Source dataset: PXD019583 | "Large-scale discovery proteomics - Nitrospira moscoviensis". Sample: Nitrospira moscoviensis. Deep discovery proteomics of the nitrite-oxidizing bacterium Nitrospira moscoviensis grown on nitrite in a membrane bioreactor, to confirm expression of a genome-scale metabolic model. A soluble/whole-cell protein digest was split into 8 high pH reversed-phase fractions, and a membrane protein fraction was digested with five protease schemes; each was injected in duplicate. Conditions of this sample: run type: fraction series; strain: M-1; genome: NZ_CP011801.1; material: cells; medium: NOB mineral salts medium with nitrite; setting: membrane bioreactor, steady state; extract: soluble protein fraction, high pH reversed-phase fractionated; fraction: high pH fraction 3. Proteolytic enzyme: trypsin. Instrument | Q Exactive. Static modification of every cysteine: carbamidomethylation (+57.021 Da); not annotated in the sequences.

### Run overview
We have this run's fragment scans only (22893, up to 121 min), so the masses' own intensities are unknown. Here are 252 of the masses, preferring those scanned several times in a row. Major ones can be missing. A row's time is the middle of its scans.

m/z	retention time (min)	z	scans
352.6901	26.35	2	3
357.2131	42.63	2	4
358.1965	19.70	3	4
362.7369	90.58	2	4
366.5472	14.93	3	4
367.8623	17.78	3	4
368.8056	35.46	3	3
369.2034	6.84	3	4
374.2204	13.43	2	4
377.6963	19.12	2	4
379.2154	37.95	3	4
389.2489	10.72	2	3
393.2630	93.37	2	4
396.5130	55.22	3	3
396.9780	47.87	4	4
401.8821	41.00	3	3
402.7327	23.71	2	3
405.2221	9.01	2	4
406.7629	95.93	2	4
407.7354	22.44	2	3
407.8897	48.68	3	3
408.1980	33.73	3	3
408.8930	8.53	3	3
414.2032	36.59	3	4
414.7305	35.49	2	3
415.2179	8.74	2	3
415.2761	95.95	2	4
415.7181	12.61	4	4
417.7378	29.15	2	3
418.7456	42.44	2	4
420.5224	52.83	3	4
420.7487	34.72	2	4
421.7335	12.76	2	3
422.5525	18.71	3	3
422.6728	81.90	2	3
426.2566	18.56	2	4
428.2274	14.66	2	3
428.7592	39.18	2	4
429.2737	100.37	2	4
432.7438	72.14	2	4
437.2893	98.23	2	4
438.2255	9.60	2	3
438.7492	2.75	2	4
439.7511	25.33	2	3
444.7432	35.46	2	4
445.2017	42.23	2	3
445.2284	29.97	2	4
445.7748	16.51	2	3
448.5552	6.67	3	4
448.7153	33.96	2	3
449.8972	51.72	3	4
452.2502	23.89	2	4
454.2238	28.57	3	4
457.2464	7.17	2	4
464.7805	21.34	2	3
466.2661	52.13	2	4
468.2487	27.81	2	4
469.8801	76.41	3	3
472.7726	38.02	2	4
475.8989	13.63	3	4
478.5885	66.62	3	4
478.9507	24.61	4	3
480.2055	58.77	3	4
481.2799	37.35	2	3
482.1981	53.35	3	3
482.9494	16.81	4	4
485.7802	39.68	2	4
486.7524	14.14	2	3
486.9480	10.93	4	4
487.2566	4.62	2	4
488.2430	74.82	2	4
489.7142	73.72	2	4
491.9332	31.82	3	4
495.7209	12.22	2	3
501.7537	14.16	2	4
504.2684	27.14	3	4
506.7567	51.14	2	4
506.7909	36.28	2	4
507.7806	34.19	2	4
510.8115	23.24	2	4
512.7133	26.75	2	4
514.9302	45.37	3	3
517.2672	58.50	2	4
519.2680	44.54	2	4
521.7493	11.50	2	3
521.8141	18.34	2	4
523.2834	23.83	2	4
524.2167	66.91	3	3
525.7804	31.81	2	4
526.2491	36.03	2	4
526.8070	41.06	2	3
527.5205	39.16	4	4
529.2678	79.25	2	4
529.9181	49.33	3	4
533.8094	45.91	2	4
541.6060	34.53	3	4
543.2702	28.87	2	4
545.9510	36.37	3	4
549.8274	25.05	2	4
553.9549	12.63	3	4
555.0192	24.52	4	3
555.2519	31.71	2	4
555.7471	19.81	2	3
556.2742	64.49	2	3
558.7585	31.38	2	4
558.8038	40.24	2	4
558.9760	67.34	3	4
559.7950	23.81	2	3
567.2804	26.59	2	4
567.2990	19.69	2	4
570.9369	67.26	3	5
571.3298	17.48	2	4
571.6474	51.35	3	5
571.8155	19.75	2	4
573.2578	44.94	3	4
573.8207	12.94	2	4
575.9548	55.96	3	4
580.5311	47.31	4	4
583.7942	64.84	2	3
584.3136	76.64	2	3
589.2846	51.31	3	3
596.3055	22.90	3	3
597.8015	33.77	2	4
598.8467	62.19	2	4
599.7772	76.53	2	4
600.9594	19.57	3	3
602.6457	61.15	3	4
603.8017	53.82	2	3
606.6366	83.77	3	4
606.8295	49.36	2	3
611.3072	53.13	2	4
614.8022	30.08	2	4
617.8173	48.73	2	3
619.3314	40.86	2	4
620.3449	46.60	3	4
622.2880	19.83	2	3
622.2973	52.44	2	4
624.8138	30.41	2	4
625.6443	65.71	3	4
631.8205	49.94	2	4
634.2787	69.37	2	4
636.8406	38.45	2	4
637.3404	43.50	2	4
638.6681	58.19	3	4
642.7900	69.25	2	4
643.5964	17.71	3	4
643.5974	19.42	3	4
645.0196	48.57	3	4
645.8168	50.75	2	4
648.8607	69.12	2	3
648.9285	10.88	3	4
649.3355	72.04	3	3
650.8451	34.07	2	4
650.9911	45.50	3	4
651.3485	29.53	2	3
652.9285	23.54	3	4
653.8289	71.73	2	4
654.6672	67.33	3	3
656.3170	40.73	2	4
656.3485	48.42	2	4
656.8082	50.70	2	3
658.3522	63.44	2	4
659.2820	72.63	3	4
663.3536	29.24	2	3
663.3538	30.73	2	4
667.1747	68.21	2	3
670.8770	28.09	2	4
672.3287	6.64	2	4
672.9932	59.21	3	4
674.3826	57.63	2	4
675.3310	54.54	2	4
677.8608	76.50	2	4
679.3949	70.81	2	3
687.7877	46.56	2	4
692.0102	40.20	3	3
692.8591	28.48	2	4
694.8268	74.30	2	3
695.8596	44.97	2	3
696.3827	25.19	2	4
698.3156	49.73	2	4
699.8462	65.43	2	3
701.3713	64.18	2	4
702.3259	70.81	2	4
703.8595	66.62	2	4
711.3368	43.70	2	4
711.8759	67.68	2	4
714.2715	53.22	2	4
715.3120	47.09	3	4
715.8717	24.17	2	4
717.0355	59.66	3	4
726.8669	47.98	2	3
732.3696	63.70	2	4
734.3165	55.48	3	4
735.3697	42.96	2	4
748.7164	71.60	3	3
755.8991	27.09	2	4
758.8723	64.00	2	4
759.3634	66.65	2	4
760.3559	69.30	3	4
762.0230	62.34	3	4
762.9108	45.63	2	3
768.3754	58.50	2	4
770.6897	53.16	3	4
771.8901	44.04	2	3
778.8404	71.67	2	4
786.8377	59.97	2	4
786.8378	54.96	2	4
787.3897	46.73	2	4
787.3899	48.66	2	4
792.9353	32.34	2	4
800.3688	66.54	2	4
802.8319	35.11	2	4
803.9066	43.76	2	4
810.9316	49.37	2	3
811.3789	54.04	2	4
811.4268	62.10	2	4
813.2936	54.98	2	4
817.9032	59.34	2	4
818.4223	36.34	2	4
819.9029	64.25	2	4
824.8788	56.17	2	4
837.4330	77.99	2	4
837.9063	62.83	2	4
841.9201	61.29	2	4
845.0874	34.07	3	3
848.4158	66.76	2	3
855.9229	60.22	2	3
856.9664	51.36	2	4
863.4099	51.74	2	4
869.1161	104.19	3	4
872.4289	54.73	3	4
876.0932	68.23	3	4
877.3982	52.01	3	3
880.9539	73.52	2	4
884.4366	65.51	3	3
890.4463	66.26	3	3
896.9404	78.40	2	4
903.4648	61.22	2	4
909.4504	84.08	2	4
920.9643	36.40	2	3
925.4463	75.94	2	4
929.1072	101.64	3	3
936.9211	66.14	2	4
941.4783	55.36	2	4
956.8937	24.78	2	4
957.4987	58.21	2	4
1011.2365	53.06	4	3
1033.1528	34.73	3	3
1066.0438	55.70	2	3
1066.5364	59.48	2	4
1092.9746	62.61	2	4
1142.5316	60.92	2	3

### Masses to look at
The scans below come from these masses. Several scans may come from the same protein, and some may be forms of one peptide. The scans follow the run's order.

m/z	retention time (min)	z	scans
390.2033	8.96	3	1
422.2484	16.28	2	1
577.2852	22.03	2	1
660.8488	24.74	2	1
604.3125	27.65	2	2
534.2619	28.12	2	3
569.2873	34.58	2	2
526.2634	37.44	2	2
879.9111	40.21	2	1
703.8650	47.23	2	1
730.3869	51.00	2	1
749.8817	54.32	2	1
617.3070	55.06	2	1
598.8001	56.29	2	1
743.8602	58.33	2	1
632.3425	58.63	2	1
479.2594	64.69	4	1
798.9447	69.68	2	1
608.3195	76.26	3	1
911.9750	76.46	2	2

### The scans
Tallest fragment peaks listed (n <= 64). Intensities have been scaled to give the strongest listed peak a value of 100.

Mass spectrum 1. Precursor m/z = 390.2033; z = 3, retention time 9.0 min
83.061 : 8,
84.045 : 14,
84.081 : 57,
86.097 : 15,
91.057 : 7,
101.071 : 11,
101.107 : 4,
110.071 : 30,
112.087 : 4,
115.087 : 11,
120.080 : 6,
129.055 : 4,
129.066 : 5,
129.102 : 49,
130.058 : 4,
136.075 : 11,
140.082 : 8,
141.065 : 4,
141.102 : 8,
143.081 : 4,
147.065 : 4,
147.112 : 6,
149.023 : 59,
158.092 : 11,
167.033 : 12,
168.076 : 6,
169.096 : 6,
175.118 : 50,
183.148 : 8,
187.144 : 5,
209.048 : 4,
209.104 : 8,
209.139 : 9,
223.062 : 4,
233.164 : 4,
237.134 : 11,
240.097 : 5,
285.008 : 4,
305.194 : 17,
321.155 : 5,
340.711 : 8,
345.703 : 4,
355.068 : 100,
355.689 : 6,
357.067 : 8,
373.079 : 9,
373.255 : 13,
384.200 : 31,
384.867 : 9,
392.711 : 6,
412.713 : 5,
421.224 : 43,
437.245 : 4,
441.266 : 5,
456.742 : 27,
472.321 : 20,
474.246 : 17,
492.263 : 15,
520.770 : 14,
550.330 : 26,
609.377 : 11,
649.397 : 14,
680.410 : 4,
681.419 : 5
Possible identities:
1. QGAAGGPRPMAR, almost certain
From: CinA-like protein (cinA, A0A0K2GDC1)
Interpreted peaks:
* 84.045 = imm(Q-NH3)
* 101.071 = a1
* 112.087 = imm(R-NH3)
* 158.092 = a2
* 168.076 = b2-H2O
* 175.118 = y1
* 240.097 = b3-NH3
* 355.689 = y6-NH3++
* 384.200 = prec-H2O+++
* 392.711 = y7++
* 412.713 = y8-NH3++
* 421.224 = y8++
* 456.742 = y9++
* 474.246 = y4
* 492.263 = y10++
* 520.770 = y11++

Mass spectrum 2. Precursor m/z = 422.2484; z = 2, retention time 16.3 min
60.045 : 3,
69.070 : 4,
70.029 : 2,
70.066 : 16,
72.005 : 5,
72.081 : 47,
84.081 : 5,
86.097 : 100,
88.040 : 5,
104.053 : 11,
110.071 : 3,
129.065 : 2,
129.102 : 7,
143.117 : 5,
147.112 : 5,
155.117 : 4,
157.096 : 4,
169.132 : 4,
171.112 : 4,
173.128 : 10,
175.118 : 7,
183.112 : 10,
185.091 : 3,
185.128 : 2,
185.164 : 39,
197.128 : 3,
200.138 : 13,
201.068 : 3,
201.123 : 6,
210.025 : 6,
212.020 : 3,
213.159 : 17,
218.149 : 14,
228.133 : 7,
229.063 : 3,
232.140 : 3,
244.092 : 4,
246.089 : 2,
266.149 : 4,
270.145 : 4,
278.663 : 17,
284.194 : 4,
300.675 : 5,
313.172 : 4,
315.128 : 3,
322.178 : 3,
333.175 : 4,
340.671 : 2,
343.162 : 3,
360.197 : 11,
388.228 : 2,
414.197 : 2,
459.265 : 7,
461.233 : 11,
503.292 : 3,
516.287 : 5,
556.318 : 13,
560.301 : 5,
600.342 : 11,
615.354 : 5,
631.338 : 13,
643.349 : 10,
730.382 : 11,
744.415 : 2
Possible identities:
1. VLAVGADAK, almost certain
From: Cell shape-determining protein MreB (mreB, A0A0K2G8L5)
Interpreted peaks:
* 72.081 = imm(V)
* 84.081 = imm(K-NH3)
* 86.097 = imm(L/I)
* 88.040 = imm(D)
* 129.065 = internal GA
* 129.102 = y1-H2O
* 143.117 = internal AV-CO
* 147.112 = y1
* 157.096 = internal VG
* 171.112 = internal AV
* 185.128 = internal LA
* 185.164 = a2
* 200.138 = y2-H2O
* 201.123 = y2-NH3
* 213.159 = b2
* 218.149 = y2
* 228.133 = internal AVG
* 244.092 = internal GAD
* 284.194 = b3
* 315.128 = internal GADA
* 333.175 = y3
* 343.162 = internal VGAD
* 461.233 = y5
* 560.301 = y6
* 631.338 = y7
* 744.415 = y8
Looks chimeric with: ISSPVQGR (2+, m/z 422.24): y1 175.118, y2 232.140, y3 360.197, y4 459.265, y5 556.318, y6 643.349, y7 730.382

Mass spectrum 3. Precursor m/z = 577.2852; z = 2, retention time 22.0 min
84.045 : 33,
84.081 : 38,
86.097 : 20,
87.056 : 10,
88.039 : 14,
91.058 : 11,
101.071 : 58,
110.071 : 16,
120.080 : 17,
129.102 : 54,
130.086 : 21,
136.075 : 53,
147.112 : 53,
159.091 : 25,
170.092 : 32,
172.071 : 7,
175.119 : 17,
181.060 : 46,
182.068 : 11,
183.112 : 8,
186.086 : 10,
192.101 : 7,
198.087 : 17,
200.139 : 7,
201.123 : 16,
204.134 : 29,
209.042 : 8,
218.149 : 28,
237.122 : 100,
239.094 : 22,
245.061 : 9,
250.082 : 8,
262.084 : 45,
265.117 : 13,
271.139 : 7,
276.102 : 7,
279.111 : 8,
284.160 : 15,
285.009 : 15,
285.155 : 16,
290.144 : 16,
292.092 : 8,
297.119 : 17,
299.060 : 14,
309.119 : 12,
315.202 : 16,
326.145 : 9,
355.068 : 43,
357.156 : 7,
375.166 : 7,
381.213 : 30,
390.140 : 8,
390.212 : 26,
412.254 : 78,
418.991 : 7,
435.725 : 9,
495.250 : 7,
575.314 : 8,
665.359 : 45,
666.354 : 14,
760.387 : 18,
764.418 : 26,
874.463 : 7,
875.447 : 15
Possible identities:
1. NM(+15.99)QVGNIYAK, almost certain
From: Putative SAM-dependent methyltransferase (NITMOv2_3500, A0A0K2GH06)
Interpreted peaks:
* 84.045 = imm(Q-NH3)
* 84.081 = imm(K-NH3)
* 86.097 = imm(L/I)
* 87.056 = a1
* 101.071 = imm(Q)
* 129.102 = y1-H2O
* 130.086 = y1-NH3
* 136.075 = imm(Y)
* 147.112 = y1
* 198.087 = b2-CH4SO
* 200.139 = y2-H2O
* 201.123 = y2-NH3
* 218.149 = y2
* 245.061 = b2-NH3
* 262.084 = b2
* 271.139 = internal VGN
* 285.155 = internal QVG
* 326.145 = b3-CH4SO
* 375.166 = internal M(+15.99)QV
* 381.213 = y3
* 390.140 = b3
* 665.359 = y6

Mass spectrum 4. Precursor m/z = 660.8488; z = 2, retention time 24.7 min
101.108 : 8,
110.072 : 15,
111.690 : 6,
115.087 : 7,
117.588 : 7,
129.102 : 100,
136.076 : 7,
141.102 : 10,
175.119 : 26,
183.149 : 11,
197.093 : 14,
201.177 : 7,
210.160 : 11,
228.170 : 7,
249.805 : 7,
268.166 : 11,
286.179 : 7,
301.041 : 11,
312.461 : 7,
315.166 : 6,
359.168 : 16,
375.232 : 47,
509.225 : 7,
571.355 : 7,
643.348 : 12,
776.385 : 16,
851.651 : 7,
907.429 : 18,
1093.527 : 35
Possible identities:
1. KVSVMSQAN(+0.98)SLR, highly likely
From: Cell shape-determining protein MreB (mreB, A0A0K2G8L5)
Interpreted peaks:
* 101.108 = a1
* 175.119 = y1
* 210.160 = b2-H2O
* 228.170 = b2
* 375.232 = y3
* 776.385 = y7
* 907.429 = y8
* 1093.527 = y10

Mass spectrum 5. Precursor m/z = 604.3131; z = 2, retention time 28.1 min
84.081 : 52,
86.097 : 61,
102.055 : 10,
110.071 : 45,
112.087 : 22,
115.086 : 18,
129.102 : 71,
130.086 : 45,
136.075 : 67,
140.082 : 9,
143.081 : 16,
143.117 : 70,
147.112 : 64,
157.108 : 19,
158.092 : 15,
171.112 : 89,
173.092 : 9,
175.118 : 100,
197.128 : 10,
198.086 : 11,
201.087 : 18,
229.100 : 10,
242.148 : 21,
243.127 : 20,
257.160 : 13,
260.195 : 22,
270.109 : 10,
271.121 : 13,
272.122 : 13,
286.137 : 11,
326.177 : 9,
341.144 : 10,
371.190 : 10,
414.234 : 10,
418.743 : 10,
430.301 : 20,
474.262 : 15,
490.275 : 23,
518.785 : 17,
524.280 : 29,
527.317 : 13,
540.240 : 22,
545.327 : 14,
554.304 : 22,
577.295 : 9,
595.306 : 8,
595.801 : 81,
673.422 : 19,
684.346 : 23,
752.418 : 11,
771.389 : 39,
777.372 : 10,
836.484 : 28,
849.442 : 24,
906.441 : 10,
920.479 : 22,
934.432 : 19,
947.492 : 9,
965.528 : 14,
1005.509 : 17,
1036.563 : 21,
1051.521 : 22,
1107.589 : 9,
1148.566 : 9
Possible identities:
1. RMAPVESYVR, almost certain
From: 2-oxoglutarate:ferredoxin oxidoreductase, gamma subunit (forC, A0A0K2G856)
Interpreted peaks:
* 102.055 = imm(E)
* 112.087 = imm(R-NH3)
* 136.075 = imm(Y)
* 157.108 = y1-H2O
* 158.092 = y1-NH3
* 175.118 = y1
* 257.160 = y2-NH3
* 271.121 = b2-NH3
* 524.280 = y4
* 595.306 = prec-H2O++
* 595.801 = prec-NH3++
* 684.346 = b6
* 849.442 = y7
* 906.441 = a8
* 920.479 = y8
* 934.432 = b8
* 1051.521 = y9
Looks chimeric with: VAAEYKDGILK (2+, m/z 603.84): y1 147.112, b2 171.112, b3 242.148, y2 260.195, b4 371.190, y4 430.301, y5 545.327, y6 673.422, b7 777.372, y7 836.484, y8 965.528, y9 1036.563

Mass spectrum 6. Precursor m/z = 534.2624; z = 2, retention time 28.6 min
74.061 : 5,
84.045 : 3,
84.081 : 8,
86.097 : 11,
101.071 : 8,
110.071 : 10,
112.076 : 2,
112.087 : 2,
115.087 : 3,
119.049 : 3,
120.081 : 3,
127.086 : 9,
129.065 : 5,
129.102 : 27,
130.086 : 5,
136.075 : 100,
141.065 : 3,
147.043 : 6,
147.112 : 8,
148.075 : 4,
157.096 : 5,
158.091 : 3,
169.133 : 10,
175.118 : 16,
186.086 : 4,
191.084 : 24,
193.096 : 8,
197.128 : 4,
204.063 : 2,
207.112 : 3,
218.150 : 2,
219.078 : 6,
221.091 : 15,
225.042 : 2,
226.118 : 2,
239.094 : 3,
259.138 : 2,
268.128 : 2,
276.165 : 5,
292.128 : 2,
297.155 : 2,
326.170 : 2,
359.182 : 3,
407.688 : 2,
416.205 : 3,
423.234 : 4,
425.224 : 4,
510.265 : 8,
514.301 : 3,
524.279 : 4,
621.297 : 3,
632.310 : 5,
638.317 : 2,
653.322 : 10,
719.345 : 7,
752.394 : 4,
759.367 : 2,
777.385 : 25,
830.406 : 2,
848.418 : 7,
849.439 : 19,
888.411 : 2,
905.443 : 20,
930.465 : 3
Compared with scan 5, this peptide measures about 140.10 Da lighter. Recurring here: that scan's y1, y4 and y7.
Possible identities:
1. M(+15.99)APVESYVR, almost certain
From: 2-oxoglutarate:ferredoxin oxidoreductase, gamma subunit (forC, A0A0K2G856)
Interpreted peaks:
* 84.045 = imm(E-H2O)
* 112.087 = imm(R-NH3)
* 136.075 = imm(Y)
* 158.091 = y1-NH3
* 175.118 = y1
* 191.084 = a2
* 219.078 = b2
* 326.170 = internal PVE
* 425.224 = y7++
* 524.279 = y4
* 653.322 = y5
* 752.394 = y6
* 849.439 = y7

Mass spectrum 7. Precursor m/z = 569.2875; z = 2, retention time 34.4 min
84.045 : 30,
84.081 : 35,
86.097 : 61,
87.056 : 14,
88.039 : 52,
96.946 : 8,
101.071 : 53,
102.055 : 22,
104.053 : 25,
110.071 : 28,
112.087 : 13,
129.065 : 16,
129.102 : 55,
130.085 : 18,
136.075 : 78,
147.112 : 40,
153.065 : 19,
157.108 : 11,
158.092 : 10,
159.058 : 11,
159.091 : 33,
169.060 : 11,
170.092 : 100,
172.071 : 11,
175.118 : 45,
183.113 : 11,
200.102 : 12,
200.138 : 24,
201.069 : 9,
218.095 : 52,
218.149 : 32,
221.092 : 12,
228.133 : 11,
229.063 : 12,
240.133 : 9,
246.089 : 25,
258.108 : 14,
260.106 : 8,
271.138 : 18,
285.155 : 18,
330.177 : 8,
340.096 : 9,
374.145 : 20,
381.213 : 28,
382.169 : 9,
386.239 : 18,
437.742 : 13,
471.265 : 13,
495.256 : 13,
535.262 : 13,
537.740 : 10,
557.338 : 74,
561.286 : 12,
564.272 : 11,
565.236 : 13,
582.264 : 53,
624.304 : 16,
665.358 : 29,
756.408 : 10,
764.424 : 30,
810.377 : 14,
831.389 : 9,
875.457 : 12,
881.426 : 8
Against scan 3, this peptide measures about 16.00 Da lighter. Recurring here: that scan's y1, y2, y3 and y6. Moved by the same mass: that scan's b2 to 246.089, b3 to 374.145.
Possible identities:
1. NMQVGNIYAK, almost certain
From: Putative SAM-dependent methyltransferase (NITMOv2_3500, A0A0K2GH06)
Interpreted peaks:
* 84.045 = imm(Q-NH3)
* 84.081 = imm(K-NH3)
* 86.097 = imm(L/I)
* 87.056 = a1
* 101.071 = imm(Q)
* 104.053 = imm(M)
* 129.102 = y1-H2O
* 130.085 = y1-NH3
* 136.075 = imm(Y)
* 147.112 = y1
* 200.138 = y2-H2O
* 218.095 = a2
* 218.149 = y2
* 229.063 = b2-NH3
* 246.089 = b2
* 271.138 = internal VGN
* 285.155 = internal QVG
* 374.145 = b3
* 381.213 = y3
* 665.358 = y6
* 764.424 = y7
* 875.457 = y8-NH3

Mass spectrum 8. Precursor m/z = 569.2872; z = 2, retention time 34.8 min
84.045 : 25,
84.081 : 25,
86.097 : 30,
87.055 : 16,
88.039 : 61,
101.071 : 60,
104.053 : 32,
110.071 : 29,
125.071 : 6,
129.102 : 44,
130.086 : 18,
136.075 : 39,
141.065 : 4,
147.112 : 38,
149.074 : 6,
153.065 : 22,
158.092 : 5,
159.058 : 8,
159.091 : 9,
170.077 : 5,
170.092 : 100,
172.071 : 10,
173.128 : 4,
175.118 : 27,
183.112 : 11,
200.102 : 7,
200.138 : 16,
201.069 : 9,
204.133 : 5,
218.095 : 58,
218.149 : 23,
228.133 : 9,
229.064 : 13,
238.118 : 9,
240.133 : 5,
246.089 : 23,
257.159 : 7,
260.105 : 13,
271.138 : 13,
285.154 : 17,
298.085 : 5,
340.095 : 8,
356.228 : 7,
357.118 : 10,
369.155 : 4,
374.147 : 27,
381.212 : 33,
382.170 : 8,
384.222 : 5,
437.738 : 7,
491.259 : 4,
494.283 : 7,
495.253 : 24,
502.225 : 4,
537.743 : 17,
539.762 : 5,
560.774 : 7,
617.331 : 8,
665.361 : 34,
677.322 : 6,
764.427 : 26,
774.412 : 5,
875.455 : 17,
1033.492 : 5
Same precursor as scan 7 and at about the same time. The peaks in common include that scan's b2, b3, y1, y2, y3, y6 and y7.
Possible identities:
1. NMQVGNIYAK, almost certain
From: Putative SAM-dependent methyltransferase (NITMOv2_3500, A0A0K2GH06)
Interpreted peaks:
* 84.045 = imm(Q-NH3)
* 84.081 = imm(K-NH3)
* 86.097 = imm(L/I)
* 87.055 = a1
* 101.071 = imm(Q)
* 104.053 = imm(M)
* 129.102 = y1-H2O
* 130.086 = y1-NH3
* 136.075 = imm(Y)
* 147.112 = y1
* 200.138 = y2-H2O
* 218.095 = a2
* 218.149 = y2
* 229.064 = b2-NH3
* 246.089 = b2
* 271.138 = internal VGN
* 285.154 = internal QVG
* 357.118 = b3-NH3
* 374.147 = b3
* 381.212 = y3
* 384.222 = internal VGNI
* 560.774 = prec-NH3++
* 665.361 = y6
* 764.427 = y7
* 875.455 = y8-NH3

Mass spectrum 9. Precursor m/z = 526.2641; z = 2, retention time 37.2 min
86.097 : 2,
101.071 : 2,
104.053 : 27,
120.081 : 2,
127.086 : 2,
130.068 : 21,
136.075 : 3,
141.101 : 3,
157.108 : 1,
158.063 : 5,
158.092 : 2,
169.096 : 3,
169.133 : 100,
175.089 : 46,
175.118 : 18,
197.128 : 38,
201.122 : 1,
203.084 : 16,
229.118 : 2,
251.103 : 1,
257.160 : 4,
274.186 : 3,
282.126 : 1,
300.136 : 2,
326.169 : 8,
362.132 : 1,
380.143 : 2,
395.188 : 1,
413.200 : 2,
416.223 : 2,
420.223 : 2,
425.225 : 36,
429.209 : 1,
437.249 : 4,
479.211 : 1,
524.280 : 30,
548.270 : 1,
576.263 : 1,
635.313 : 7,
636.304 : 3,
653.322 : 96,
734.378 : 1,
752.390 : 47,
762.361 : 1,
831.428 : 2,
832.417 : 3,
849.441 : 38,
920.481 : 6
Relative to scan 6, the neutral mass is about 16.00 Da lighter. Shared peaks include scan 6's y1, y4, y5, y6, y7 and y7++. Shifted by that mass: that scan's b2 to 203.084.
Possible identities:
1. MAPVESYVR, almost certain
From: 2-oxoglutarate:ferredoxin oxidoreductase, gamma subunit (forC, A0A0K2G856)
Interpreted peaks:
* 104.053 = imm(M)
* 136.075 = imm(Y)
* 141.101 = internal AP-CO
* 157.108 = y1-H2O
* 158.092 = y1-NH3
* 169.096 = internal AP
* 169.133 = internal PV-CO
* 175.089 = a2
* 175.118 = y1
* 197.128 = internal PV
* 201.122 = internal VE-CO
* 203.084 = b2
* 229.118 = internal VE
* 251.103 = internal SY
* 257.160 = y2-NH3
* 274.186 = y2
* 282.126 = b3-H2O
* 300.136 = b3
* 326.169 = internal PVE
* 362.132 = internal ESY-H2O
* 380.143 = internal ESY
* 413.200 = internal PVES
* 416.223 = y7-H2O++
* 420.223 = y3-NH3
* 425.225 = y7++
* 437.249 = y3
* 479.211 = internal VESY
* 524.280 = y4
* 576.263 = internal PVESY
* 635.313 = y5-H2O
* 653.322 = y5
* 734.378 = y6-H2O
* 752.390 = y6
* 831.428 = y7-H2O
* 832.417 = y7-NH3
* 849.441 = y7
* 920.481 = y8

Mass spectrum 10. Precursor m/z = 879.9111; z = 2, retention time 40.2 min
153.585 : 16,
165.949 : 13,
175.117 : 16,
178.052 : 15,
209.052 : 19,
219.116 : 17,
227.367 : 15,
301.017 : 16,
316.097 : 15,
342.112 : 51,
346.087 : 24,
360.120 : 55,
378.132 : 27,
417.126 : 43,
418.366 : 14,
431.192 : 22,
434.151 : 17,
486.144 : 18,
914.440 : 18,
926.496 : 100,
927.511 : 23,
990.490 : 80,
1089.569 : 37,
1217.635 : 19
Possible identities: no confident match

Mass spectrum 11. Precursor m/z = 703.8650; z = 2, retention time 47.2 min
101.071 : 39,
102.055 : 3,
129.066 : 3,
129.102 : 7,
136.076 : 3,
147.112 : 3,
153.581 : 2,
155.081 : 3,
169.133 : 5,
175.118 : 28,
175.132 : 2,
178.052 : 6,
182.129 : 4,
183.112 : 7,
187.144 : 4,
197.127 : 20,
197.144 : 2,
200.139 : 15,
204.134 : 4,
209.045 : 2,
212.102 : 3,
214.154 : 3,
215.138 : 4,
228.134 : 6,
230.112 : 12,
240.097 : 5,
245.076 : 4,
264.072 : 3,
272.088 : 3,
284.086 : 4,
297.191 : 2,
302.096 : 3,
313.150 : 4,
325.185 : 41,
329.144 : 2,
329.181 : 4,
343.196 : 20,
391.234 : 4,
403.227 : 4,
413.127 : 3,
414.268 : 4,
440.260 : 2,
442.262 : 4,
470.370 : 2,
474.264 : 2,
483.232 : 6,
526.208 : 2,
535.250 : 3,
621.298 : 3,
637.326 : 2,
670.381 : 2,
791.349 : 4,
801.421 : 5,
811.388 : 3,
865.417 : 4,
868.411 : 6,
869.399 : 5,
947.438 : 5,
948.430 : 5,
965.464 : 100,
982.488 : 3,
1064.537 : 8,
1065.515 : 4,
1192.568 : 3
Possible identities:
1. LTQVPGSSAYLDR, almost certain
From: CinA-like protein (cinA, A0A0K2GDC1)
Interpreted peaks:
* 101.071 = imm(Q)
* 136.076 = imm(Y)
* 155.081 = internal PG
* 175.118 = y1
* 187.144 = a2
* 197.127 = b2-H2O
* 200.139 = internal QV-CO
* 212.102 = internal TQ-H2O
* 215.138 = b2
* 228.134 = internal QV
* 230.112 = internal TQ
* 325.185 = b3-H2O
* 329.144 = internal PGSS
* 329.181 = internal TQV
* 343.196 = b3
* 403.227 = y3
* 414.268 = a4
* 442.262 = b4
* 483.232 = y9++
* 637.326 = y5
* 811.388 = y7
* 868.411 = y8
* 948.430 = y9-NH3
* 965.464 = y9
* 1064.537 = y10

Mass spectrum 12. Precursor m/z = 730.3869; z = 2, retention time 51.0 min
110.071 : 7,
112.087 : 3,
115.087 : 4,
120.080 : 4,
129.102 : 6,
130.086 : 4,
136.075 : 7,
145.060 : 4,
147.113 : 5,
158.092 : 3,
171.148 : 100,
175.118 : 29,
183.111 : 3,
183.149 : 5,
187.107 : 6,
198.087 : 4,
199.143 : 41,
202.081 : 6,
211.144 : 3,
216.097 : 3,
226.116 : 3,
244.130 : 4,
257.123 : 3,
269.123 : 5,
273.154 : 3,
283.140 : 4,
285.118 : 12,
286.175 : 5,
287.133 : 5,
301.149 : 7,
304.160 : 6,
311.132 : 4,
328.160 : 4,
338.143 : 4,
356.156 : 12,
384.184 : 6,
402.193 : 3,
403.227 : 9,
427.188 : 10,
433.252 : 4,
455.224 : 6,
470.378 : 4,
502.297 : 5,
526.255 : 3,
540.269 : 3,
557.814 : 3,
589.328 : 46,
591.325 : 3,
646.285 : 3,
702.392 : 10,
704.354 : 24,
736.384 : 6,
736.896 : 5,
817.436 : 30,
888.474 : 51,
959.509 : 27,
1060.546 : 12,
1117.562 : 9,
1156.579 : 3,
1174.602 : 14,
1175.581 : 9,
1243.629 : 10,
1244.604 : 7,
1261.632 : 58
Possible identities:
1. VVSGGTAALDSVVER, almost certain
From: 2-oxoglutarate:ferredoxin oxidoreductase, gamma subunit (forC, A0A0K2G856)
Interpreted peaks:
* 112.087 = imm(R-NH3)
* 145.060 = internal SG
* 158.092 = y1-NH3
* 171.148 = a2
* 175.118 = y1
* 187.107 = internal VS
* 198.087 = internal GGT-H2O
* 199.143 = b2
* 202.081 = internal SGG
* 216.097 = internal GGT
* 226.116 = internal VSG-H2O
* 244.130 = internal VSG
* 286.175 = b3
* 287.133 = y2-NH3
* 301.149 = internal VSGG
* 304.160 = y2
* 403.227 = y3
* 502.297 = y4
* 589.328 = y5
* 704.354 = y6
* 817.436 = y7
* 888.474 = y8
* 959.509 = y9
* 1174.602 = y12
* 1243.629 = y13-H2O
* 1244.604 = y13-NH3
* 1261.632 = y13

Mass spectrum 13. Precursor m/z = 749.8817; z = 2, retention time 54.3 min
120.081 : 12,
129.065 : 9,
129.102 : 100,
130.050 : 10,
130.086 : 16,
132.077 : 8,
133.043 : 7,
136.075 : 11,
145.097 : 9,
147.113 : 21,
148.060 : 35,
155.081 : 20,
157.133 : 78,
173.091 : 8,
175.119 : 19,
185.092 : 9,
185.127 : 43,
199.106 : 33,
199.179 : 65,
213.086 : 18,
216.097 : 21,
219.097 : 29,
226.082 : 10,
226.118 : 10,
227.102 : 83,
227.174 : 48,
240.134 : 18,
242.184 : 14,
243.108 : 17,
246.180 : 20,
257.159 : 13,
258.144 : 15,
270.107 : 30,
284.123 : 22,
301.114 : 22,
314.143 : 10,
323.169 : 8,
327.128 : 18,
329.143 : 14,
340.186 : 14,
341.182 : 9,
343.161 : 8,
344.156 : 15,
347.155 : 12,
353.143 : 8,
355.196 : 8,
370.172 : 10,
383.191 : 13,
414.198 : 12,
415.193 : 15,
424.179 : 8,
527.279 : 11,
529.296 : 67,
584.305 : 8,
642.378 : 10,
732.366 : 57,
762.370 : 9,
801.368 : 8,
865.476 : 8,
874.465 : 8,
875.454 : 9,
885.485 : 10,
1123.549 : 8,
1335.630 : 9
Possible identities:
1. LIANDLGPAATNQAE isolated at M+1, almost certain
From: site-specific DNA-methyltransferase (adenine-specific) (NITMOv2_1889, A0A0K2GBR2)
Interpreted peaks:
* 130.050 = y1-H2O
* 148.060 = y1
* 199.179 = a2
* 219.097 = y2
* 227.174 = b2
* 329.143 = y3-H2O
* 347.155 = y3
* 527.279 = b5
* 801.368 = y8
* 865.476 = b9

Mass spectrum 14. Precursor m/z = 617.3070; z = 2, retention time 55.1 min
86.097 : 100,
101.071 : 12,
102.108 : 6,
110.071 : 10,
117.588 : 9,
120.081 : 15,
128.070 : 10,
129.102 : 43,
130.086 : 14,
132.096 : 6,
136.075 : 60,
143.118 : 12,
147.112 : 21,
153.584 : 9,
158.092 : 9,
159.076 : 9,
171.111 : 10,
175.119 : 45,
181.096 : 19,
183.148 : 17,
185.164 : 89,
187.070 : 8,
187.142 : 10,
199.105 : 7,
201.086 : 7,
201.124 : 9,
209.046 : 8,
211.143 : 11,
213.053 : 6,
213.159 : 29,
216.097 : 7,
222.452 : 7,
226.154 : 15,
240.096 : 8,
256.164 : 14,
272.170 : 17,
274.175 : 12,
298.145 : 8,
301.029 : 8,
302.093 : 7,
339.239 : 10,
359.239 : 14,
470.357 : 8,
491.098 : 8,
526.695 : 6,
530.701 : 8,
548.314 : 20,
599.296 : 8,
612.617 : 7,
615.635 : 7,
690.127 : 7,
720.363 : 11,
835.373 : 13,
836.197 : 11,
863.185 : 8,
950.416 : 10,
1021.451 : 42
Possible identities:
1. LVADDMTEALR, almost certain
From: Glycoside hydrolase 15-related protein (NITMOv2_4215, A0A0K2GIA9)
Interpreted peaks:
* 86.097 = imm(L/I)
* 158.092 = y1-NH3
* 175.119 = y1
* 185.164 = a2
* 213.159 = b2
* 359.239 = y3
* 720.363 = y6
* 950.416 = y8
* 1021.451 = y9

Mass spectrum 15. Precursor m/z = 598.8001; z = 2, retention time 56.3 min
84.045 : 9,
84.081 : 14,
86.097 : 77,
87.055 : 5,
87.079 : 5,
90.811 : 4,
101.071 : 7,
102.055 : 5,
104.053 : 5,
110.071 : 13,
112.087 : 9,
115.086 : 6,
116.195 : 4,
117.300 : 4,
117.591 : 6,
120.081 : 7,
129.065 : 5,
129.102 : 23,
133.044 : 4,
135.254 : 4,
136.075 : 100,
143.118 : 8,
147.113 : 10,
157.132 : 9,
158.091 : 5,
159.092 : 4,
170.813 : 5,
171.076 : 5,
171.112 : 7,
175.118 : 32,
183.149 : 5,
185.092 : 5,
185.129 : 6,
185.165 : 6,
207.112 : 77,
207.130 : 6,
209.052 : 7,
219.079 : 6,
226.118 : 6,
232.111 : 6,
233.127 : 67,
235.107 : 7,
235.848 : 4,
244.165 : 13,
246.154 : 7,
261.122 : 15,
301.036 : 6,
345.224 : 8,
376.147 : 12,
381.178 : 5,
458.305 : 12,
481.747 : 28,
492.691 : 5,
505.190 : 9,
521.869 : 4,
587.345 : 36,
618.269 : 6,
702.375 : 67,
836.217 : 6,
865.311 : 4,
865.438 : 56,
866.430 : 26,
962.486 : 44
Possible identities:
1. AYPYDELVAR, almost certain
From: site-specific DNA-methyltransferase (adenine-specific) (NITMOv2_1889, A0A0K2GBR2)
Interpreted peaks:
* 84.045 = imm(E-H2O)
* 86.097 = imm(L/I)
* 102.055 = imm(E)
* 112.087 = imm(R-NH3)
* 136.075 = imm(Y)
* 143.118 = internal VA-CO
* 158.091 = y1-NH3
* 171.112 = internal VA
* 175.118 = y1
* 207.112 = a2
* 233.127 = internal YP-CO
* 235.107 = b2
* 246.154 = y2
* 261.122 = internal YP
* 345.224 = y3
* 376.147 = internal PYD
* 458.305 = y4
* 481.747 = y8++
* 505.190 = internal PYDE
* 587.345 = y5
* 618.269 = internal PYDEL
* 702.375 = y6
* 865.438 = y7
* 962.486 = y8

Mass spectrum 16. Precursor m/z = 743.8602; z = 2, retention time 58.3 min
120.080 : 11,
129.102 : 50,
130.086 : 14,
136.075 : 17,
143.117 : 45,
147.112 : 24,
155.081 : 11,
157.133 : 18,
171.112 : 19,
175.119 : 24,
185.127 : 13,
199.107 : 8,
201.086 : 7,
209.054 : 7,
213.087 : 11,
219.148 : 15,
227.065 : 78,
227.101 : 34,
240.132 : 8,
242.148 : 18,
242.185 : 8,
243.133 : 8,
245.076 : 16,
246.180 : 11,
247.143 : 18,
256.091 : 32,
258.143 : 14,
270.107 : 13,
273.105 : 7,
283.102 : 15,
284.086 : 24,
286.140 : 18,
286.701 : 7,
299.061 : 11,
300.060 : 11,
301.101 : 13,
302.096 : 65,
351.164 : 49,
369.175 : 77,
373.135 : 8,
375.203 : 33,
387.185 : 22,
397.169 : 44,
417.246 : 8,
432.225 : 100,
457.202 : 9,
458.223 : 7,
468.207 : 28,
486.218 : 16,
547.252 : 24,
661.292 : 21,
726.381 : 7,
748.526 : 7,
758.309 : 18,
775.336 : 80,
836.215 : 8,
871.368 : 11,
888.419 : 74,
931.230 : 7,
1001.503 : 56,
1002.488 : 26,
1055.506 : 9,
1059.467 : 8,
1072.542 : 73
Possible identities:
1. EDGIALINNDGPMK, almost certain
From: 2-oxoglutarate:ferredoxin oxidoreductase, gamma subunit (forC, A0A0K2G856)
Interpreted peaks:
* 129.102 = y1-H2O
* 130.086 = y1-NH3
* 143.117 = internal GI-CO
* 147.112 = y1
* 155.081 = internal GP
* 157.133 = internal IA-CO
* 171.112 = internal GI
* 185.127 = internal IA
* 227.065 = b2-H2O
* 242.148 = internal GIA
* 245.076 = b2
* 270.107 = internal DGP
* 284.086 = b3-H2O
* 286.140 = internal DGI
* 302.096 = b3
* 375.203 = y3
* 397.169 = b4-H2O
* 432.225 = y4
* 457.202 = internal INND
* 458.223 = a5
* 468.207 = b5-H2O
* 486.218 = b5
* 547.252 = y5
* 661.292 = y6
* 758.309 = y7-NH3
* 775.336 = y7
* 888.419 = y8
* 1001.503 = y9
* 1072.542 = y10

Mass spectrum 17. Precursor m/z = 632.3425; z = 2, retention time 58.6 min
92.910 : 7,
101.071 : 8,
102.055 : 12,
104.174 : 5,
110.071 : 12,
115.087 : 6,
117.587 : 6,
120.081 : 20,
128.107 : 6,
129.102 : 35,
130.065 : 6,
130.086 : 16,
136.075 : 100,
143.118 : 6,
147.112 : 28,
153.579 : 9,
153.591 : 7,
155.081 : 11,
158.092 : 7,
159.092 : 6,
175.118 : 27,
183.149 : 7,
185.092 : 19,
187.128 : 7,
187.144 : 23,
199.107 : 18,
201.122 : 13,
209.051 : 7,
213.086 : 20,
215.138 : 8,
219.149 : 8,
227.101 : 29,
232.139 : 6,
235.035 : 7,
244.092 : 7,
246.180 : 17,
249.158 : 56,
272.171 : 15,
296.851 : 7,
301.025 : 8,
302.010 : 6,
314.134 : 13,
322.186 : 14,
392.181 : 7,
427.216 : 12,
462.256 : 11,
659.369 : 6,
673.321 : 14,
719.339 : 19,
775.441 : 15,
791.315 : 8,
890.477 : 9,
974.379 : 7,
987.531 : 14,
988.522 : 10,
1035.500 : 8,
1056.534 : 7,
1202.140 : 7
Possible identities:
1. YLPDTLVTDVK, almost certain
From: Glycoside hydrolase 15-related protein (NITMOv2_4215, A0A0K2GIA9)
Interpreted peaks:
* 129.102 = y1-H2O
* 130.086 = y1-NH3
* 136.075 = imm(Y)
* 147.112 = y1
* 246.180 = y2
* 249.158 = a2
* 314.134 = internal PDT
* 427.216 = internal LPDT
* 462.256 = y4
* 890.477 = y8
* 987.531 = y9

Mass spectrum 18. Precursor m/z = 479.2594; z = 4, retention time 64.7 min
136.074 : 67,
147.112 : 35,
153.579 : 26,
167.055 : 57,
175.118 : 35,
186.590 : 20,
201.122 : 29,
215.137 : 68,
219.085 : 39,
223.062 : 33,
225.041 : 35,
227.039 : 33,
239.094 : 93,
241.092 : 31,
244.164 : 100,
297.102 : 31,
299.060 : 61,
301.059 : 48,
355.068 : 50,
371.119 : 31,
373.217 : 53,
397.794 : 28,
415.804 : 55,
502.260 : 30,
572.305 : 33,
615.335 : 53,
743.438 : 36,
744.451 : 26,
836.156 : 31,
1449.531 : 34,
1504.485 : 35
Possible identities:
1. NDKITLDEIEKLEPTR, highly likely
From: Aminodeoxychorismate synthase, subunit II (pabA, A0A0K2GDM0)
Interpreted peaks:
* 175.118 = y1
* 373.217 = y3
* 502.260 = y4
* 572.305 = b5
* 743.438 = y6

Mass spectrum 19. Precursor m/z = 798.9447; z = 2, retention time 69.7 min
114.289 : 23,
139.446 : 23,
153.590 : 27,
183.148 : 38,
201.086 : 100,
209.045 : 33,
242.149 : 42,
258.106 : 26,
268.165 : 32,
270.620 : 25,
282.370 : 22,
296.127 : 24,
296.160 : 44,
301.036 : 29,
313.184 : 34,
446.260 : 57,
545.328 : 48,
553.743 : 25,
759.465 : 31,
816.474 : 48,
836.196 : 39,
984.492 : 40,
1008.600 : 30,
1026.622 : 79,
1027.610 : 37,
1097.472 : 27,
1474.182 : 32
Possible identities:
1. EALQEPIGTIVN(+0.98)AIK, more likely than not
From: Cell shape-determining protein MreB (mreB, A0A0K2G8L5), if the peptide is right
Interpreted peaks:
* 201.086 = b2
* 242.149 = internal LQ
* 258.106 = internal QE
* 268.165 = internal PIG
* 296.160 = b3-H2O
* 313.184 = internal ALQ
* 446.260 = y4
* 545.328 = y5
* 759.465 = y7
* 816.474 = y8
* 1008.600 = y10-H2O
* 1026.622 = y10

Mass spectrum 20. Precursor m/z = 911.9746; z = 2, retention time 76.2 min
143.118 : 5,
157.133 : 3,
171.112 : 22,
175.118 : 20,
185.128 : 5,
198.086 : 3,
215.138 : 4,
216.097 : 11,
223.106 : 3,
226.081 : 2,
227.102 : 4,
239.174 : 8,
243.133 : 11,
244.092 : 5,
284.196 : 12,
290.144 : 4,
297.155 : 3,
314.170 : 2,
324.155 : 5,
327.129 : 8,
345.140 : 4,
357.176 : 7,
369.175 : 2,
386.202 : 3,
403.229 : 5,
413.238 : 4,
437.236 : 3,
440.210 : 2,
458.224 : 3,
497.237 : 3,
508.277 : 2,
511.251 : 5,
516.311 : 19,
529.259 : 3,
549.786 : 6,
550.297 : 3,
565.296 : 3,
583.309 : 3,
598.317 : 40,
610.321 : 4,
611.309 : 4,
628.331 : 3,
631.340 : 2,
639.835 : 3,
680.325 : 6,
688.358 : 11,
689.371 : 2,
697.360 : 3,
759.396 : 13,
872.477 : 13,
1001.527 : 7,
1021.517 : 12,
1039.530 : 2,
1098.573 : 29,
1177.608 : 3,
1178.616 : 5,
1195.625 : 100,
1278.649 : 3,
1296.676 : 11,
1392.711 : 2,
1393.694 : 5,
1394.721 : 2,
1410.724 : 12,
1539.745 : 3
Possible identities:
1. VALENTPPELAGDIIDR, almost certain
From: Cell shape-determining protein MreB (mreB, A0A0K2G8L5)
Interpreted peaks:
* 143.118 = a2
* 157.133 = internal AL-CO
* 171.112 = b2
* 175.118 = y1
* 185.128 = internal AL
* 198.086 = internal NT-H2O
* 215.138 = internal LE-CO
* 216.097 = internal NT
* 226.081 = internal EN-H2O
* 227.102 = internal PE
* 243.133 = internal LE
* 244.092 = internal EN
* 284.196 = b3
* 290.144 = y2
* 314.170 = internal ALE
* 324.155 = internal PPE
* 327.129 = internal ENT-H2O
* 345.140 = internal ENT
* 357.176 = internal LEN
* 386.202 = y3-NH3
* 403.229 = y3
* 413.238 = b4
* 437.236 = internal PPEL
* 458.224 = internal LENT
* 508.277 = internal PPELA
* 516.311 = y4
* 549.786 = y10++
* 565.296 = internal PPELAG
* 598.317 = y11++
* 610.321 = b6-H2O
* 628.331 = b6
* 631.340 = y5
* 639.835 = y12-H2O++
* 688.358 = y6
* 759.396 = y7
* 872.477 = y8
* 1001.527 = y9
* 1098.573 = y10
* 1177.608 = y11-H2O
* 1178.616 = y11-H2O M+1
* 1195.625 = y11
* 1296.676 = y12
* 1392.711 = y13-H2O
* 1393.694 = y13-NH3
* 1410.724 = y13
* 1539.745 = y14

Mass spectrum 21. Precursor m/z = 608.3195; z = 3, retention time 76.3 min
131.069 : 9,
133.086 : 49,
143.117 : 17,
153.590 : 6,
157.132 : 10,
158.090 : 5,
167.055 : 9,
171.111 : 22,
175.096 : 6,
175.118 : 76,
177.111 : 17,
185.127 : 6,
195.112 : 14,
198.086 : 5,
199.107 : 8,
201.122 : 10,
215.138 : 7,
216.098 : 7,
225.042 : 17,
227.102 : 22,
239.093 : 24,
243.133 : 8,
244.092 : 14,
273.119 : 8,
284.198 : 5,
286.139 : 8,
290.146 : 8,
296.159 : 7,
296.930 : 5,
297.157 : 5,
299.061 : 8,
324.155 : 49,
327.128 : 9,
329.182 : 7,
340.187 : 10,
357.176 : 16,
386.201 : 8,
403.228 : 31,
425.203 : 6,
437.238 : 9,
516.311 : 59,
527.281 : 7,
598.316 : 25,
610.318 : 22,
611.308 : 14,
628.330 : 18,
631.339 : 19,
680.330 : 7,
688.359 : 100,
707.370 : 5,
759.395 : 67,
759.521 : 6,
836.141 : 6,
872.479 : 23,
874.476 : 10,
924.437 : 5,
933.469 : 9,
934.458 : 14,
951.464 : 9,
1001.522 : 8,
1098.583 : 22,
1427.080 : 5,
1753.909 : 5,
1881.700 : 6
The same neutral mass as scan 20, in a different charge state and at about the same time. Recurring here: scan 20's y4, y5, y6, y7, y8, y9, y10 and y11++.
Possible identities:
1. VALENTPPELAGDIIDR, almost certain
From: Cell shape-determining protein MreB (mreB, A0A0K2G8L5)
Interpreted peaks:
* 143.117 = a2
* 157.132 = internal AL-CO
* 158.090 = y1-NH3
* 171.111 = b2
* 175.118 = y1
* 185.127 = internal AL
* 195.112 = internal PP
* 198.086 = internal NT-H2O
* 199.107 = internal TP
* 215.138 = internal LE-CO
* 216.098 = internal NT
* 227.102 = internal PE
* 243.133 = internal LE
* 244.092 = internal EN
* 273.119 = y2-NH3
* 284.198 = b3
* 286.139 = internal GDI
* 290.146 = y2
* 296.159 = internal TPP
* 324.155 = internal PPE
* 340.187 = internal PEL
* 357.176 = internal LEN
* 386.201 = y3-NH3
* 403.228 = y3
* 425.203 = internal TPPE
* 437.238 = internal PPEL
* 516.311 = y4
* 527.281 = b5
* 598.316 = y11++
* 610.318 = b6-H2O
* 611.308 = b6-NH3
* 628.330 = b6
* 631.339 = y5
* 688.359 = y6
* 707.370 = b7-H2O
* 759.395 = y7
* 872.479 = y8
* 933.469 = b9-H2O
* 934.458 = b9-NH3
* 951.464 = b9
* 1001.522 = y9
* 1098.583 = y10

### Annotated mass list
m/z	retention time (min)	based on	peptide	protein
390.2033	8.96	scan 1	QGAAGGPRPMAR	cinA
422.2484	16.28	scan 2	VLAVGADAK	mreB
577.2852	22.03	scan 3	NM(+15.99)QVGNIYAK	Putative SAM-dependent methyltransferase (A0A0K2GH06)
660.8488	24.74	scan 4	KVSVMSQAN(+0.98)SLR	mreB
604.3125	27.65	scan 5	RMAPVESYVR	forC
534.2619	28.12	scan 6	M(+15.99)APVESYVR	forC
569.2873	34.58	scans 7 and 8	NMQVGNIYAK	Putative SAM-dependent methyltransferase (A0A0K2GH06)
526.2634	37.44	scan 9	MAPVESYVR	forC
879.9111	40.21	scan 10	unassigned	-
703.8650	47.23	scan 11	LTQVPGSSAYLDR	cinA
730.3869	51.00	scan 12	VVSGGTAALDSVVER	forC
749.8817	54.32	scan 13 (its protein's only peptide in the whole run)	LIANDLGPAATNQAE isolated at M+1	site-specific DNA-methyltransferase (adenine-specific) (A0A0K2GBR2) (rests on one peptide)
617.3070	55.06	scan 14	LVADDMTEALR	Glycoside hydrolase 15-related protein (A0A0K2GIA9)
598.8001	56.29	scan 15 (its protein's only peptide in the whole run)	AYPYDELVAR	site-specific DNA-methyltransferase (adenine-specific) (A0A0K2GBR2) (rests on one peptide)
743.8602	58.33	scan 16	EDGIALINNDGPMK	forC
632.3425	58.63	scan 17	YLPDTLVTDVK	Glycoside hydrolase 15-related protein (A0A0K2GIA9)
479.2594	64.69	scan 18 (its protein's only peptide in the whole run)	NDKITLDEIEKLEPTR	pabA (rests on one peptide)
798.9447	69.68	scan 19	EALQEPIGTIVN(+0.98)AIK (uncertain)	mreB, if the peptide is right
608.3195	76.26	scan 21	VALENTPPELAGDIIDR	mreB
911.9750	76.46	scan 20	VALENTPPELAGDIIDR	mreB

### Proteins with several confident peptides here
- Scans 1 and 11: 2 peptides of CinA-like protein (cinA, A0A0K2GDC1). These scans cover residues 183-194 and 302-314 of its 430 residues.
- Scans 2, 4, 20 and 21: 3 peptides of Cell shape-determining protein MreB (mreB, A0A0K2G8L5). These scans cover residues 50-58, 270-286 and 338-349 of its 349 residues. Scan 19 may belong here too.
- Scans 5, 6, 9, 12 and 16: 4 peptides of 2-oxoglutarate:ferredoxin oxidoreductase, gamma subunit (forC, A0A0K2G856). These scans cover residues 46-55, 97-110 and 179-193 of its 239 residues.
- Scans 13 and 15: 2 peptides of site-specific DNA-methyltransferase (adenine-specific) (NITMOv2_1889, A0A0K2GBR2). These scans cover residues 434-443 and 487-501 of its 501 residues.
- Scans 14 and 17: 2 peptides of Glycoside hydrolase 15-related protein (NITMOv2_4215, A0A0K2GIA9). These scans cover residues 88-98 and 496-506 of its 690 residues.